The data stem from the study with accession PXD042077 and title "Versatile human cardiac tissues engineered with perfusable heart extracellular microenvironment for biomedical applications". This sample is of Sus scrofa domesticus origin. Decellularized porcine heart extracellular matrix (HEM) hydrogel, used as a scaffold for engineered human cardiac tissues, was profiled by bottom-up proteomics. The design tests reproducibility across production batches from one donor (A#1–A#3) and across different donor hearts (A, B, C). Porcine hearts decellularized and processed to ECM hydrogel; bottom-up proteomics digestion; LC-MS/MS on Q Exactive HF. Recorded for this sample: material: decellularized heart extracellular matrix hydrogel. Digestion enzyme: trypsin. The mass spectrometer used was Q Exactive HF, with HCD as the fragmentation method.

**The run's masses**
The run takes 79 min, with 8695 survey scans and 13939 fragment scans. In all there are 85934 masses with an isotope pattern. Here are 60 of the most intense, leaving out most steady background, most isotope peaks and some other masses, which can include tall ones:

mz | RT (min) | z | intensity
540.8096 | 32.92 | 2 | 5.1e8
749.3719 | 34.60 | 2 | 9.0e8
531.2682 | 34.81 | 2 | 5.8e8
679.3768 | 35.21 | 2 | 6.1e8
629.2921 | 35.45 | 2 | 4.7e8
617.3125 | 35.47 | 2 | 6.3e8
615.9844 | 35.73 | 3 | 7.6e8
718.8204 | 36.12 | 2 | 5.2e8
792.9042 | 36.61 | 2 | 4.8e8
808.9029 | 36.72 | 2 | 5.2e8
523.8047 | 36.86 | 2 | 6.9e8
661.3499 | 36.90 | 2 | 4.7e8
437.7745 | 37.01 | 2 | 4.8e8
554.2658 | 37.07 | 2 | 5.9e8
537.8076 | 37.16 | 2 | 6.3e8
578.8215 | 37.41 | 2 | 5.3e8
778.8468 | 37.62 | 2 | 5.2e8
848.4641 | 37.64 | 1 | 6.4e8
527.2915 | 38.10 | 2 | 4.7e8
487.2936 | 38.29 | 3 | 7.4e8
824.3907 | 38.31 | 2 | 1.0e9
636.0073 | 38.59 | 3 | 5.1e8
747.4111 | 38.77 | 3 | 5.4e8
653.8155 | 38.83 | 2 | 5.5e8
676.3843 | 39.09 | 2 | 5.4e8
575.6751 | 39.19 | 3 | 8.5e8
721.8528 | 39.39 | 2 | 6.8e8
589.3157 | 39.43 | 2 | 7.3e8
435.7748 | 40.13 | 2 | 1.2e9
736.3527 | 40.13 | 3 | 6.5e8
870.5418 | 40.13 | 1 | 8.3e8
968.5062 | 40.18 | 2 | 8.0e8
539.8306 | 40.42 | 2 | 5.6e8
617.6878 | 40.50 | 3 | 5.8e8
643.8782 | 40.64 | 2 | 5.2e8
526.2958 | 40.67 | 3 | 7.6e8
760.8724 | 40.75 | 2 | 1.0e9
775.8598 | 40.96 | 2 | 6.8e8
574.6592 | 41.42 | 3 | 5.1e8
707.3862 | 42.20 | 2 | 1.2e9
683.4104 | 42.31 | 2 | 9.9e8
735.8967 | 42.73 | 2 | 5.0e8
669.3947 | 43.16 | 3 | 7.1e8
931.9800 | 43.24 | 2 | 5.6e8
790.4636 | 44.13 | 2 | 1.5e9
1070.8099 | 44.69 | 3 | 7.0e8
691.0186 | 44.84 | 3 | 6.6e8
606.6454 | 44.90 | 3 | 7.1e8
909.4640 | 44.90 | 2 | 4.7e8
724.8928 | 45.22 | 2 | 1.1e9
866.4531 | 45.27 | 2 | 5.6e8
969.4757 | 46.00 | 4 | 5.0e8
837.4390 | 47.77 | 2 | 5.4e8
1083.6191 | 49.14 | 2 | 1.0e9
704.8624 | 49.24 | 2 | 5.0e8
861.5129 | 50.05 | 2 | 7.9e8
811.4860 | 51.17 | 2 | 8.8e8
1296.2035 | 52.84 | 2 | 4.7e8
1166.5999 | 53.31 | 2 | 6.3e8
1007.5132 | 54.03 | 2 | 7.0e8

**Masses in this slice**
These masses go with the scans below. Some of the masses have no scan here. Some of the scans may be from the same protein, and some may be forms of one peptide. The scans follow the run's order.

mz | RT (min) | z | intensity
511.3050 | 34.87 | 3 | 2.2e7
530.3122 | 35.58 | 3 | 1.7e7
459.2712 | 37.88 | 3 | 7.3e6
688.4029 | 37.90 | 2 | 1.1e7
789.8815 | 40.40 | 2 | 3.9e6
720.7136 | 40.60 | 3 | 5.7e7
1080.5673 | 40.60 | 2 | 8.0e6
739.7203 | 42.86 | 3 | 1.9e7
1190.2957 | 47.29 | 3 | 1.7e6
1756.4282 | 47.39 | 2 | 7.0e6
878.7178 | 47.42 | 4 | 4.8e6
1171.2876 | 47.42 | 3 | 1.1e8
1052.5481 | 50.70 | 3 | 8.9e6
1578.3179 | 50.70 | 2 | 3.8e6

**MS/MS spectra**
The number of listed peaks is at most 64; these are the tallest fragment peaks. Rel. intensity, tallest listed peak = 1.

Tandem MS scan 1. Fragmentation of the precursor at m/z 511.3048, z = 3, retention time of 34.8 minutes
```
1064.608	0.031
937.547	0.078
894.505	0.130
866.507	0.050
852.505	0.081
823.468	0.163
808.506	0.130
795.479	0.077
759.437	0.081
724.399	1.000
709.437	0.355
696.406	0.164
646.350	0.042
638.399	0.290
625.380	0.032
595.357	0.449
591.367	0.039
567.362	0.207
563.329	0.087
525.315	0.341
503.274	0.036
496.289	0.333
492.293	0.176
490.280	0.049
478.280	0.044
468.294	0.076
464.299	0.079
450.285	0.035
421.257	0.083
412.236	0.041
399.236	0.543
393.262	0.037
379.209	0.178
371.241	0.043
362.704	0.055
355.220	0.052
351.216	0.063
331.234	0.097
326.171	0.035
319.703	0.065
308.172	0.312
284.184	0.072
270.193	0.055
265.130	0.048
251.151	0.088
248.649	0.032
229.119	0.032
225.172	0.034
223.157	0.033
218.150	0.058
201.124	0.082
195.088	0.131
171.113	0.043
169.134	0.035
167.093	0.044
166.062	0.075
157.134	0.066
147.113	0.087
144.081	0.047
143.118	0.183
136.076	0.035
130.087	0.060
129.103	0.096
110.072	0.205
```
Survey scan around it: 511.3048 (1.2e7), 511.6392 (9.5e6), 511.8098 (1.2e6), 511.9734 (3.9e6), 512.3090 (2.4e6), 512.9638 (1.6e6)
Top hit: RIEPVEVALGHLAK (0.99)
Matched peaks: 110.072: imm H; 129.103: y1-H2O; 130.087: y1-NH3; 143.118: internal VA-CO; 147.113: y1; 167.093: internal GH-CO; 171.113: internal VA; 195.088: internal GH; 201.124: y2-NH3; 218.150: y2; 223.157: internal HL-CO; 229.119: internal VE; 248.649: b4 2+; 251.151: internal HL; 270.193: b2; 308.172: internal LGH; 319.703: y6 2+; 326.171: internal EPV; 331.234: y3; 355.220: y7 2+; 362.704: b6 2+; 371.241: a3; 379.209: internal ALGH; 399.236: b3; 412.236: b7 2+; 421.257: internal LGHL; 450.285: y4-H2O; 468.294: y4; 478.280: b4-H2O; 496.289: b4; 525.315: y5; 567.362: a5; 595.357: b5; 638.399: y6; 696.406: a6; 709.437: y7; 724.399: b6; 808.506: y8; 823.468: b7; 866.507: a8; 894.505: b8; 937.547: y9; 1064.608: b10

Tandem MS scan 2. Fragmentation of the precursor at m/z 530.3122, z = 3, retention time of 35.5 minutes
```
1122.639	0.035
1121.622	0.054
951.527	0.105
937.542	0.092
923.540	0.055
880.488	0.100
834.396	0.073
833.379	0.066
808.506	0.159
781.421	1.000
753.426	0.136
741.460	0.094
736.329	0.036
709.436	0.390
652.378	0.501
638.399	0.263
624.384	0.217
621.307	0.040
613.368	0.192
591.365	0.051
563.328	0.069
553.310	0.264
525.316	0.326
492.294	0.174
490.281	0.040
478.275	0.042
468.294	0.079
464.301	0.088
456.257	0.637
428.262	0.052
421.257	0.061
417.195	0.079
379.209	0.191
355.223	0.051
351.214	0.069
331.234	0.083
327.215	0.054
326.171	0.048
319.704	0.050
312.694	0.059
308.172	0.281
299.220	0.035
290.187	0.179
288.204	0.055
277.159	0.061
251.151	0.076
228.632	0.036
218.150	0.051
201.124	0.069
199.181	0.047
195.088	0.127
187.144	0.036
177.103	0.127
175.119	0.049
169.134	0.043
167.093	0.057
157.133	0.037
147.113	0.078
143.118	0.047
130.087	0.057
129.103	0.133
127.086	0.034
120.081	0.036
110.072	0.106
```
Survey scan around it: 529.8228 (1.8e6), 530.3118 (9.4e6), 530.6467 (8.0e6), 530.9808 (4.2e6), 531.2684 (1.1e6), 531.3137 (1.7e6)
Against scan 1, the neutral mass is about 57.02 Da heavier. Shared peaks include that scan's y4, y5, y6, y6 2+, y7, y7 2+, y8 and y9. Shifted by that mass, divided by the ion's charge: scan 1's b2 to 327.215, b3 to 456.257, b4 to 553.310, b4 2+ to 277.159, b5 to 652.378.
Top hit: (+57.02)-RIEPVEVALGHLAK (0.70)
Matched peaks: 110.072: imm H; 129.103: y1-H2O; 130.087: y1-NH3; 147.113: y1; 167.093: internal GH-CO; 195.088: internal GH; 201.124: y2-NH3; 218.150: y2; 228.632: b3 2+; 251.151: internal HL; 277.159: b4 2+; 299.220: a2; 308.172: internal LGH; 319.704: y6 2+; 326.171: internal EPV; 327.215: b2; 331.234: y3; 355.223: y7 2+; 379.209: internal ALGH; 421.257: internal LGHL; 428.262: a3; 456.257: b3; 468.294: y4; 525.316: y5; 553.310: b4; 624.384: a5; 638.399: y6; 652.378: b5; 709.436: y7; 753.426: a6; 781.421: b6; 808.506: y8; 880.488: b7; 937.542: y9; 951.527: b8

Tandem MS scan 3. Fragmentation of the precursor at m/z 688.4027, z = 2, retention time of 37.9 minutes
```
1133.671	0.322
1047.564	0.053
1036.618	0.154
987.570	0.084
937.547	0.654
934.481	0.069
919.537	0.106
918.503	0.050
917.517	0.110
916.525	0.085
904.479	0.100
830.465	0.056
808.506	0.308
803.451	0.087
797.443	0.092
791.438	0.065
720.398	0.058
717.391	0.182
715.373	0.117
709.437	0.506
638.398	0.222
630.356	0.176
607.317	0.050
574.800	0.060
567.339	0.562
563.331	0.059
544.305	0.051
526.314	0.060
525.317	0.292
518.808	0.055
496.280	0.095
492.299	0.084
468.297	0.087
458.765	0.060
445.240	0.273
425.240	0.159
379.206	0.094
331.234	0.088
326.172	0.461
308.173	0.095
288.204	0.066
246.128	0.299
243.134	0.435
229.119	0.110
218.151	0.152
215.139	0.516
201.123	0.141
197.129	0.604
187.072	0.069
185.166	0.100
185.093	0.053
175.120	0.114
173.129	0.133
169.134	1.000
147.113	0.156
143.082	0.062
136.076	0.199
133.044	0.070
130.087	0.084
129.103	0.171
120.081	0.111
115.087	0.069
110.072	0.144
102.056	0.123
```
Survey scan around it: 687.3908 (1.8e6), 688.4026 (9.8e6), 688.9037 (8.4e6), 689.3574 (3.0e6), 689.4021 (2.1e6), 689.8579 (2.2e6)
Against scan 1, the neutral mass is about 156.10 Da lighter. Recurring here: scan 1's y2, y3, y4, y5, y6, y7, y8 and y9. Shifted by that mass: scan 1's b3 to 243.134 (b2 here).
Top hit: IEPVEVALGHLAK (0.99)
Matched peaks: 102.056: imm E; 110.072: imm H; 129.103: y1-H2O; 130.087: y1-NH3; 147.113: y1; 169.134: internal PV-CO; 197.129: internal PV; 201.123: y2-NH3; 215.139: a2; 218.151: y2; 229.119: internal VE; 243.134: b2; 308.173: internal LGH; 326.172: internal EPV; 331.234: y3; 379.206: internal ALGH; 425.240: internal PVEV; 468.297: y4; 496.280: internal PVEVA; 518.808: y10 2+; 525.317: y5; 567.339: y11 2+; 638.398: y6; 709.437: y7; 720.398: b7-H2O; 808.506: y8; 919.537: y9-H2O; 937.547: y9; 1036.618: y10; 1133.671: y11

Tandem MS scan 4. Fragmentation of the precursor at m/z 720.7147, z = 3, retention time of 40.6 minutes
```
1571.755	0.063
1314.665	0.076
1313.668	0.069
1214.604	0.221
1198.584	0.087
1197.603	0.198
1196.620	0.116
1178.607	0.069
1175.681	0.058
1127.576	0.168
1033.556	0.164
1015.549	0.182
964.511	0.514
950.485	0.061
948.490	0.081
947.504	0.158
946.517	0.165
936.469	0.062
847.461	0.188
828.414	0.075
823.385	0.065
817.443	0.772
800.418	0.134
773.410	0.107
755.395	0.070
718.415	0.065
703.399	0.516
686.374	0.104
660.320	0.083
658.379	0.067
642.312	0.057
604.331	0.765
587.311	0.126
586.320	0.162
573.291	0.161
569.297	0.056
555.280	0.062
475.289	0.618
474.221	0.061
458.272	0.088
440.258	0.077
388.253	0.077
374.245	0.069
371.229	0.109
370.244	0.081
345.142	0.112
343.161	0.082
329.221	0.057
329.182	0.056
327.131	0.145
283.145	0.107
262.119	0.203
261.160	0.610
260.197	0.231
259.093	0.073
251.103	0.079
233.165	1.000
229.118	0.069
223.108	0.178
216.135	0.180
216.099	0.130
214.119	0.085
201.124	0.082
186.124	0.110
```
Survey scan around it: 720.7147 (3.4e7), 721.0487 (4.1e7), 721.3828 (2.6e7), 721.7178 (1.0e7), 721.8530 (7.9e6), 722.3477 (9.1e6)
Top hit: FLISKEEVSYFNVESQLK (0.99)
Matched peaks: 186.124: internal NV-CO; 201.124: internal IS; 214.119: internal NV; 216.099: internal SQ; 216.135: internal SK; 223.108: internal SY-CO; 229.118: internal EV; 233.165: a2; 251.103: internal SY; 259.093: internal EE; 260.197: y2; 261.160: b2; 262.119: internal FN; 327.131: internal ESQ-H2O; 329.182: internal SQL; 329.221: internal ISK; 343.161: internal NVE; 345.142: internal ESQ; 370.244: y3-H2O; 371.229: y3-NH3; 374.245: b3; 388.253: y3; 474.221: internal SKEE; 475.289: y4; 555.280: y9-H2O 2+; 586.320: y5-H2O; 587.311: y5-NH3; 604.331: y5; 686.374: y6-NH3; 703.399: y6; 718.415: b6; 800.418: y7-NH3; 817.443: y7; 847.461: b7; 946.517: b8; 950.485: y16 2+; 964.511: y8; 1015.549: b9-H2O; 1033.556: b9; 1127.576: y9; 1178.607: b10-H2O; 1196.620: b10; 1214.604: y10; 1313.668: y11; 1314.665: y11 iso1; 1571.755: y13

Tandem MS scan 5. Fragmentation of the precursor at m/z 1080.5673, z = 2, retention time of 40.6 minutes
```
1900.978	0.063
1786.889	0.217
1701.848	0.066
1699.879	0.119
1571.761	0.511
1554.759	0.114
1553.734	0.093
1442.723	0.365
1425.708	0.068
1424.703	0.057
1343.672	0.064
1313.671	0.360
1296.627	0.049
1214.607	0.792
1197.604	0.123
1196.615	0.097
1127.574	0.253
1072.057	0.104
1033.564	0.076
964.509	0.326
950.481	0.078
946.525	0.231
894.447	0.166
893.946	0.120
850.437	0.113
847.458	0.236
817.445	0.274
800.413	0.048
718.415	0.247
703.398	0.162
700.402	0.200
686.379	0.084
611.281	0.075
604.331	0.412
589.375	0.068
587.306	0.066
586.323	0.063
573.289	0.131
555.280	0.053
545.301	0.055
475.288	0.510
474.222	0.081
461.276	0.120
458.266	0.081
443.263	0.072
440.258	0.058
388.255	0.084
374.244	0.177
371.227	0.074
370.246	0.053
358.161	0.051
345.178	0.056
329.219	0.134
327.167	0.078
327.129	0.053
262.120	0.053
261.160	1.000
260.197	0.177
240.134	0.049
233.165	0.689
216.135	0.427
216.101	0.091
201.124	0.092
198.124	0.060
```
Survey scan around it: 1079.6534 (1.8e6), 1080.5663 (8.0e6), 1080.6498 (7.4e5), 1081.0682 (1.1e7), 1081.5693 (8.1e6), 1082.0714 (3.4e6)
Same neutral mass as scan 4, in a different charge state and at about the same time. Shared peaks include scan 4's y6, y7, y8, y9, y10, y11, y13 and y16 2+.
Top hit: FLISKEEVSYFNVESQLK (0.99)
Matched peaks: 198.124: internal SK-H2O; 201.124: internal IS; 216.135: internal SK; 233.165: a2; 260.197: y2; 261.160: b2; 262.120: internal FN; 327.167: internal SKE-H2O; 329.219: internal ISK; 345.178: internal SKE; 358.161: internal EEV; 370.246: y3-H2O; 371.227: y3-NH3; 374.244: b3; 388.255: y3; 443.263: b4-H2O; 458.266: y4-NH3; 461.276: b4; 474.222: internal SKEE; 475.288: y4; 555.280: y9-H2O 2+; 586.323: y5-H2O; 587.306: y5-NH3; 589.375: b5; 604.331: y5; 686.379: y6-NH3; 700.402: b6-H2O; 703.398: y6; 718.415: b6; 800.413: y7-NH3; 817.445: y7; 847.458: b7; 850.437: y14 2+; 893.946: y15 2+; 894.447: y15 2+ iso1; 946.525: b8; 950.481: y16 2+; 964.509: y8; 1033.564: b9; 1072.057: p-NH3 2+; 1127.574: y9; 1196.615: b10; 1214.607: y10; 1313.671: y11; 1424.703: y12-H2O; 1425.708: y12-H2O iso1; 1442.723: y12; 1571.761: y13; 1786.889: y15

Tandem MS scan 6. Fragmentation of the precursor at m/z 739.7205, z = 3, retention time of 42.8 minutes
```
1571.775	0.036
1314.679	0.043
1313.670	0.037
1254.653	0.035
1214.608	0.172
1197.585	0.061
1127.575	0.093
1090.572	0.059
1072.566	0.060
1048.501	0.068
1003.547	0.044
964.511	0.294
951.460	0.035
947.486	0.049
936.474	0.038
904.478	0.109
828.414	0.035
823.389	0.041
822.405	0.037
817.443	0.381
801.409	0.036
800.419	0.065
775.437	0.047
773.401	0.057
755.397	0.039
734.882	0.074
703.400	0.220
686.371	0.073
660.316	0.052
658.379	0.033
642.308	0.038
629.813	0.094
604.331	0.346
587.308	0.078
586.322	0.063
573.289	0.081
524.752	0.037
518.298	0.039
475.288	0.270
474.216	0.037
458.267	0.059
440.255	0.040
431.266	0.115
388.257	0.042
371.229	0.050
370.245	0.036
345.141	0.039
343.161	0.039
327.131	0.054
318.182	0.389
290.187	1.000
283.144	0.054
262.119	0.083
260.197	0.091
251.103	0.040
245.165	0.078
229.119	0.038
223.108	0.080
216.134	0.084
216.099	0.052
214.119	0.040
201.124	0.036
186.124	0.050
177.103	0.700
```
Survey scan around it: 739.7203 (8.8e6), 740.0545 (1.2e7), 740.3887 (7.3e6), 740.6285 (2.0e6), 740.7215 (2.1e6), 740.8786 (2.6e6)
Relative to scan 4, the neutral mass is about 57.02 Da heavier. Recurring here: that scan's y5, y6, y7, y8, y9, y10, y11 and y13. Shifted by that mass: that scan's b2 to 318.182, b3 to 431.266, b6 to 775.437, b7 to 904.478, b8 to 1003.547.
Top hit: (+57.02)-FLISKEEVSYFNVESQLK (0.70)
Matched peaks: 177.103: a1; 186.124: internal NV-CO; 201.124: internal IS; 214.119: internal NV; 216.099: internal SQ; 216.134: internal SK; 223.108: internal SY-CO; 229.119: internal EV; 251.103: internal SY; 260.197: y2; 262.119: internal FN; 290.187: a2; 318.182: b2; 327.131: internal ESQ-H2O; 343.161: internal NVE; 345.141: internal ESQ; 370.245: y3-H2O; 371.229: y3-NH3; 388.257: y3; 431.266: b3; 475.288: y4; 518.298: b4; 586.322: y5-H2O; 587.308: y5-NH3; 604.331: y5; 686.371: y6-NH3; 703.400: y6; 775.437: b6; 800.419: y7-NH3; 817.443: y7; 904.478: b7; 947.486: y8-NH3; 964.511: y8; 1003.547: b8; 1072.566: b9-H2O; 1090.572: b9; 1127.575: y9; 1197.585: y10-NH3; 1214.608: y10; 1313.670: y11; 1314.679: y11 iso1; 1571.775: y13

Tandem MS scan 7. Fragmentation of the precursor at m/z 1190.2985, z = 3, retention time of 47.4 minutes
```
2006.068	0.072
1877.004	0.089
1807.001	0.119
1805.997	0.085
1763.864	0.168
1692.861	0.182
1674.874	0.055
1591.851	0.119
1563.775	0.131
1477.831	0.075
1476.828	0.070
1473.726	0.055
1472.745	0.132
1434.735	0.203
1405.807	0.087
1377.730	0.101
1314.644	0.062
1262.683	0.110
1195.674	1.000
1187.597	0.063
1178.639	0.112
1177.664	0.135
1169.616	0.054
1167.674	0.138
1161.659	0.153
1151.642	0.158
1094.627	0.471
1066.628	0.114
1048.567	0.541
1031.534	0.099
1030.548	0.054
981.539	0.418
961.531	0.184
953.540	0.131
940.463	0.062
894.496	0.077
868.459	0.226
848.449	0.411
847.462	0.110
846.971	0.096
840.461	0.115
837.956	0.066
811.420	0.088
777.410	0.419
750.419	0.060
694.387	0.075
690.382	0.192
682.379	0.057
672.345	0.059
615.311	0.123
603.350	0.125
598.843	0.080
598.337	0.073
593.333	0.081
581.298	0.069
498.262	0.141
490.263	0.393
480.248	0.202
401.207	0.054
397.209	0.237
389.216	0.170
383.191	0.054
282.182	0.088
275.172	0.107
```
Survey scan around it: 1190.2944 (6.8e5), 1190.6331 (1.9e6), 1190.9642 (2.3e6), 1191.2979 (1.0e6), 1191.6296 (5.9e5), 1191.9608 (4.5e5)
Top hit: none found

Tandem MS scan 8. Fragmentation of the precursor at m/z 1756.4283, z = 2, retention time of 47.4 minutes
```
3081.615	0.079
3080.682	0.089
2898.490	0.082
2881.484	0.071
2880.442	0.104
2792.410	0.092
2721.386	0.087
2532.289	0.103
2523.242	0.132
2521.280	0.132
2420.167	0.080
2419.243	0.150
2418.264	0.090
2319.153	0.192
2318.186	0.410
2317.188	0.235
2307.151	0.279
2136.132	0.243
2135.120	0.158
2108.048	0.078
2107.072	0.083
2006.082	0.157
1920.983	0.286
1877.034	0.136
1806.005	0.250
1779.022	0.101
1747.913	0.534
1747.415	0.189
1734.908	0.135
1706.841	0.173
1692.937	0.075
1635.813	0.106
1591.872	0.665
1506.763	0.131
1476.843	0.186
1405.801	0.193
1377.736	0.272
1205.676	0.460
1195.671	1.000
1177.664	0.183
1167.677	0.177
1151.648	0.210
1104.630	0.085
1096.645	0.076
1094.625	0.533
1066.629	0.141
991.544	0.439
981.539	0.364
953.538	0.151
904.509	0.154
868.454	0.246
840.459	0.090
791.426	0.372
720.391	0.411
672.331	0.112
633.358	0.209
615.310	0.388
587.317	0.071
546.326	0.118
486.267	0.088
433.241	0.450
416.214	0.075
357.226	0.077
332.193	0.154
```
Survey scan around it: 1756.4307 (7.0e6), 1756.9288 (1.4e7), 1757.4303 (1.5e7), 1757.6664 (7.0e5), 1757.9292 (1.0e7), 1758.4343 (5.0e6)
Top hit: SLREEGPVILTPLADTIAEEGDTISLASSITNAK (0.99)
Matched peaks: 332.193: y3; 357.226: b3; 416.214: y4-NH3; 433.241: y4; 486.267: b4; 546.326: y5; 587.317: a5; 615.310: b5; 633.358: y6; 672.331: b6; 720.391: y7; 791.426: y8; 840.459: a8; 868.454: b8; 904.509: y9; 953.538: a9; 981.539: b9; 991.544: y10; 1066.629: a10; 1094.625: b10; 1104.630: y11; 1167.677: a11; 1177.664: b11-H2O; 1195.671: b11; 1205.676: y12; 1377.736: y14; 1405.801: b13; 1476.843: b14; 1506.763: y15; 1591.872: b15; 1635.813: y16; 1692.937: b16; 1706.841: y17; 1747.415: p-H2O 2+; 1747.913: p-NH3 2+; 1806.005: b17; 1877.034: b18; 1920.983: y19; 2006.082: b19; 2135.120: b20; 2136.132: b20 iso1; 2307.151: b22; 2317.188: y23; 2318.186: y23 iso1; 2521.280: b24

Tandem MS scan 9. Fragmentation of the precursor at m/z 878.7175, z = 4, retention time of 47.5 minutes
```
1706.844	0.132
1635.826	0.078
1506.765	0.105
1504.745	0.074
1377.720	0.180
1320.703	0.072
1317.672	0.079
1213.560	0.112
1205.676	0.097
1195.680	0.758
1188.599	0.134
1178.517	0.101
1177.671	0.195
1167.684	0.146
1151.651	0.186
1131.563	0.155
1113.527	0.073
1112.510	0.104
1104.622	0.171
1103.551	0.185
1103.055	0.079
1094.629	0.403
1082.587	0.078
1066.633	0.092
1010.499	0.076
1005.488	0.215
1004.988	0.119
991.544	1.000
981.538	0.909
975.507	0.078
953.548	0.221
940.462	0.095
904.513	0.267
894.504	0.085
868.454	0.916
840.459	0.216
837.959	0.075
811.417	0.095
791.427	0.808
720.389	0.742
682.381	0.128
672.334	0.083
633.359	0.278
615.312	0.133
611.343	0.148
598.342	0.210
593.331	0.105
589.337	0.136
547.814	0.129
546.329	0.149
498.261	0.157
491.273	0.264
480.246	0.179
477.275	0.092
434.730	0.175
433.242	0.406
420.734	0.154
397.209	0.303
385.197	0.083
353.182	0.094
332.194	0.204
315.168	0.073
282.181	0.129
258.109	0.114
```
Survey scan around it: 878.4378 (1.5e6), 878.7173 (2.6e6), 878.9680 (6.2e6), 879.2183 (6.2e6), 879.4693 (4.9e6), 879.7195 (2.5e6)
Same neutral mass as scan 8, in a different charge state and at about the same time. Shared peaks include scan 8's y9, y10, y11, y12, y14, y15, y16 and y17.
Top hit: SLREEGPVILTPLADTIAEEGDTISLASSITNAK (0.99)
Matched peaks: 282.181: internal PLA; 315.168: y3-NH3; 332.194: y3; 385.197: b7 2+; 397.209: internal PLAD; 433.242: y4; 434.730: b8 2+; 491.273: b9 2+; 498.261: internal PLADT; 546.329: y5; 547.814: b10 2+; 589.337: b11-H2O 2+; 598.342: b11 2+; 611.343: internal PLADTI; 615.312: b5; 633.359: y6; 672.334: b6; 720.389: y7; 791.427: y8; 837.959: b16-H2O 2+; 840.459: a8; 868.454: b8; 894.504: b17-H2O 2+; 904.513: y9; 953.548: a9; 981.538: b9; 991.544: y10; 1066.633: a10; 1094.629: b10; 1104.622: y11; 1177.671: b11-H2O; 1195.680: b11; 1205.676: y12; 1320.703: y13; 1377.720: y14; 1506.765: y15; 1635.826: y16; 1706.844: y17

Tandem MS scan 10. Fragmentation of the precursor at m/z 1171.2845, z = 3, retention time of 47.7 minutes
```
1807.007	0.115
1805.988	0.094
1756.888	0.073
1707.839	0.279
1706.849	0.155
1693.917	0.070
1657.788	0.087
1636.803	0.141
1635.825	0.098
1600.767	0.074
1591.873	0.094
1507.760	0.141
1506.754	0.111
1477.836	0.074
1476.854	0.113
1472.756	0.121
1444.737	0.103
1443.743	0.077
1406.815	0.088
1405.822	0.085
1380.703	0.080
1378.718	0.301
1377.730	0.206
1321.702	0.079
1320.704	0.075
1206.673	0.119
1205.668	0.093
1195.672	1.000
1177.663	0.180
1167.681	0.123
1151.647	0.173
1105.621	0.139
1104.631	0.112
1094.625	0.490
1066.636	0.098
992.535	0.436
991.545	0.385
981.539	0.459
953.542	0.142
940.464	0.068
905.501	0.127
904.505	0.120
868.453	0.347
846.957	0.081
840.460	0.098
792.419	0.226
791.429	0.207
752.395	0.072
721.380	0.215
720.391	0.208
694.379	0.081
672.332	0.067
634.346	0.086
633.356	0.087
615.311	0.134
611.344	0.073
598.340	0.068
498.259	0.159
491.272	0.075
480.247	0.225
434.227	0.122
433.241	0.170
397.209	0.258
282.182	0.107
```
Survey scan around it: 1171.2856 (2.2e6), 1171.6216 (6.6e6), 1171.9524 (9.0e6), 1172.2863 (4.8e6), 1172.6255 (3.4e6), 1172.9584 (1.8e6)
Same neutral mass as scan 9, in a different charge state and at about the same time. Recurring here: scan 9's y10, y11, y12, y13, y14, y15, y16 and y17.
Top hit: SLREEGPVILTPLADTIAEEGDTISLASSITNAK (0.99)
Matched peaks: 282.182: internal PLA; 397.209: internal PLAD; 433.241: y4; 491.272: b9 2+; 498.259: internal PLADT; 598.340: b11 2+; 611.344: internal PLADTI; 615.311: b5; 633.356: y6; 672.332: b6; 720.391: y7; 791.429: y8; 840.460: a8; 846.957: b16 2+; 868.453: b8; 904.505: y9; 905.501: y9 iso1; 953.542: a9; 981.539: b9; 991.545: y10; 1094.625: b10; 1104.631: y11; 1167.681: a11; 1177.663: b11-H2O; 1195.672: b11; 1205.668: y12; 1206.673: y12 iso1; 1320.704: y13; 1321.702: y13 iso1; 1377.730: y14; 1405.822: b13; 1406.815: b13 iso1; 1476.854: b14; 1506.754: y15; 1507.760: y15 iso1; 1591.873: b15; 1635.825: y16; 1706.849: y17; 1707.839: y17 iso1; 1805.988: b17

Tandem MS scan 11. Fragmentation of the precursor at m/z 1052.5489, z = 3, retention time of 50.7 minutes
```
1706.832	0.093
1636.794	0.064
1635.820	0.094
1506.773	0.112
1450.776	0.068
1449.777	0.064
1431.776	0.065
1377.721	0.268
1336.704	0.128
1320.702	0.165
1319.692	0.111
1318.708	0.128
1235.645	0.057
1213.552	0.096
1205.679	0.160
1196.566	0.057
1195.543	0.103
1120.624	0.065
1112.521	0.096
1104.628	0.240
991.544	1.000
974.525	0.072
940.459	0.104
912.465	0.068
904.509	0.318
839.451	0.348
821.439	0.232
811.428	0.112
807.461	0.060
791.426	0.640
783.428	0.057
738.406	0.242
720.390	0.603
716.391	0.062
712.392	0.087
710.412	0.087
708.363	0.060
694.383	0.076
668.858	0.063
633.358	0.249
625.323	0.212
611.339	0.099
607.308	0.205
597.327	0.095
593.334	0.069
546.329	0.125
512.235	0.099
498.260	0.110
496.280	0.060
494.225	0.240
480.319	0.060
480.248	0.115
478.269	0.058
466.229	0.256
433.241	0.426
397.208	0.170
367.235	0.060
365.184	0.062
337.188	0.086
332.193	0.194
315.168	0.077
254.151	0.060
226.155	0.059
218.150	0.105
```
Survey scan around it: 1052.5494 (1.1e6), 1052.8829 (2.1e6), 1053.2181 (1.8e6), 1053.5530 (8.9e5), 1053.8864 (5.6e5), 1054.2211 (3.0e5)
Compared with scan 10, this peptide measures about 356.21 Da lighter. Shared peaks include that scan's y10, y11, y12, y13, y14, y15, y16 and y17. Moved by the same mass: that scan's b8 to 512.235 (b5 here), b9 to 625.323 (b6 here), b10 to 738.406 (b7 here), b11 to 839.451 (b8 here), b14 to 1120.624 (b11 here).
Top hit: EEGPVILTPLADTIAEEGDTISLASSITNAK (0.99)
Matched peaks: 218.150: y2; 254.151: internal GPV; 315.168: y3-NH3; 332.193: y3; 367.235: internal GPVI; 397.208: internal PLAD; 433.241: y4; 494.225: b5-H2O; 496.280: y10 2+; 498.260: internal PLADT; 512.235: b5; 546.329: y5; 597.327: a6; 607.308: b6-H2O; 611.339: internal PLADTI; 625.323: b6; 633.358: y6; 710.412: a7; 720.390: y7; 738.406: b7; 791.426: y8; 821.439: b8-H2O; 839.451: b8; 904.509: y9; 974.525: y10-NH3; 991.544: y10; 1104.628: y11; 1120.624: b11; 1205.679: y12; 1235.645: b12; 1318.708: b13-H2O; 1320.702: y13; 1336.704: b13; 1377.721: y14; 1431.776: b14-H2O; 1449.777: b14; 1450.776: b14 iso1; 1506.773: y15; 1635.820: y16; 1706.832: y17

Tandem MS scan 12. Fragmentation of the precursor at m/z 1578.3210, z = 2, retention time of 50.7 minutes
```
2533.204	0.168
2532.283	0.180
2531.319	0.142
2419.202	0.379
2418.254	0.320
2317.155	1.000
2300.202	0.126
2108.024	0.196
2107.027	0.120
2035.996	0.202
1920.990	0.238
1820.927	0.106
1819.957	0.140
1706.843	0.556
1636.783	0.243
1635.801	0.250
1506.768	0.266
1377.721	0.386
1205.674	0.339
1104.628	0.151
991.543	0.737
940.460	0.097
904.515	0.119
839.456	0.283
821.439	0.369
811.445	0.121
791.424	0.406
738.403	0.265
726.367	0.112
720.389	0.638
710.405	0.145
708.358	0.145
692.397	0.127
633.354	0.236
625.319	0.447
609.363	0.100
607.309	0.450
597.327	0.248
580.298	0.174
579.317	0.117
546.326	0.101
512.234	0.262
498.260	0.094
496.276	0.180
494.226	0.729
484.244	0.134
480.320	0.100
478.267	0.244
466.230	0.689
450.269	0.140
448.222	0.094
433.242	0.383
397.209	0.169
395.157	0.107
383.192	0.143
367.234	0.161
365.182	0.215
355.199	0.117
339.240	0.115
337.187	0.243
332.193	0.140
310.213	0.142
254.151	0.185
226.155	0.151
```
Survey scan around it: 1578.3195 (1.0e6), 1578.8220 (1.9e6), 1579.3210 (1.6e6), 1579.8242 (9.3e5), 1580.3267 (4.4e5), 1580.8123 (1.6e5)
Same neutral mass as scan 11, in a different charge state and at about the same time. The peaks in common include scan 11's y9, y10, y11, y12, y14, y15, y16 and y17.
Top hit: EEGPVILTPLADTIAEEGDTISLASSITNAK (0.99)
Matched peaks: 254.151: internal GPV; 310.213: internal PVI; 332.193: y3; 367.234: internal GPVI; 383.192: internal EGPV; 395.157: b4-H2O; 397.209: internal PLAD; 433.242: y4; 484.244: a5; 494.226: b5-H2O; 498.260: internal PLADT; 512.234: b5; 546.326: y5; 597.327: a6; 607.309: b6-H2O; 625.319: b6; 633.354: y6; 710.405: a7; 720.389: y7; 738.403: b7; 791.424: y8; 821.439: b8-H2O; 839.456: b8; 904.515: y9; 991.543: y10; 1104.628: y11; 1205.674: y12; 1377.721: y14; 1506.768: y15; 1635.801: y16; 1706.843: y17; 1819.957: y18; 1920.990: y19; 2035.996: y20; 2107.027: y21; 2108.024: y21 iso1; 2317.155: y23; 2418.254: y24; 2531.319: y25

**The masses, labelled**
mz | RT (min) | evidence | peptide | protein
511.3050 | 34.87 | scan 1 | RIEPVEVALGHLAK | Titin (A0A8D0P1X1)
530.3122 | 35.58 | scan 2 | (+57.02)-RIEPVEVALGHLAK (uncertain) | Titin (A0A8D0P1X1), if the peptide is right
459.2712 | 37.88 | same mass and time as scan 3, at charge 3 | IEPVEVALGHLAK | Titin (A0A8D0P1X1)
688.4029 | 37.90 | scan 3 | IEPVEVALGHLAK | Titin (A0A8D0P1X1)
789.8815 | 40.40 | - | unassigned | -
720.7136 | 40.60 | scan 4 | FLISKEEVSYFNVESQLK | Titin (A0A8D0P1X1)
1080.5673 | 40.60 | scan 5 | FLISKEEVSYFNVESQLK | Titin (A0A8D0P1X1)
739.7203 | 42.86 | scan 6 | (+57.02)-FLISKEEVSYFNVESQLK (uncertain) | Titin (A0A8D0P1X1), if the peptide is right
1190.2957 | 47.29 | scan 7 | unassigned | -
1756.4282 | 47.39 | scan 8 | SLREEGPVILTPLADTIAEEGDTISLASSITNAK | Titin (A0A8D0P1X1)
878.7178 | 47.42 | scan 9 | SLREEGPVILTPLADTIAEEGDTISLASSITNAK | Titin (A0A8D0P1X1)
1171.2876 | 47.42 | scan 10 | SLREEGPVILTPLADTIAEEGDTISLASSITNAK | Titin (A0A8D0P1X1)
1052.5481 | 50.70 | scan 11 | EEGPVILTPLADTIAEEGDTISLASSITNAK | Titin (A0A8D0P1X1)
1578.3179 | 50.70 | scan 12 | EEGPVILTPLADTIAEEGDTISLASSITNAK | Titin (A0A8D0P1X1)

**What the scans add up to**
- Scans 1, 3, 4, 5, 8, 9, 10, 11 and 12: 5 peptides of Titin (A0A8D0P1X1). These scans cover residues 4275-4292, 4341-4374 and 4446-4459 of its 27034 residues. Scans 2 and 6 may belong here too.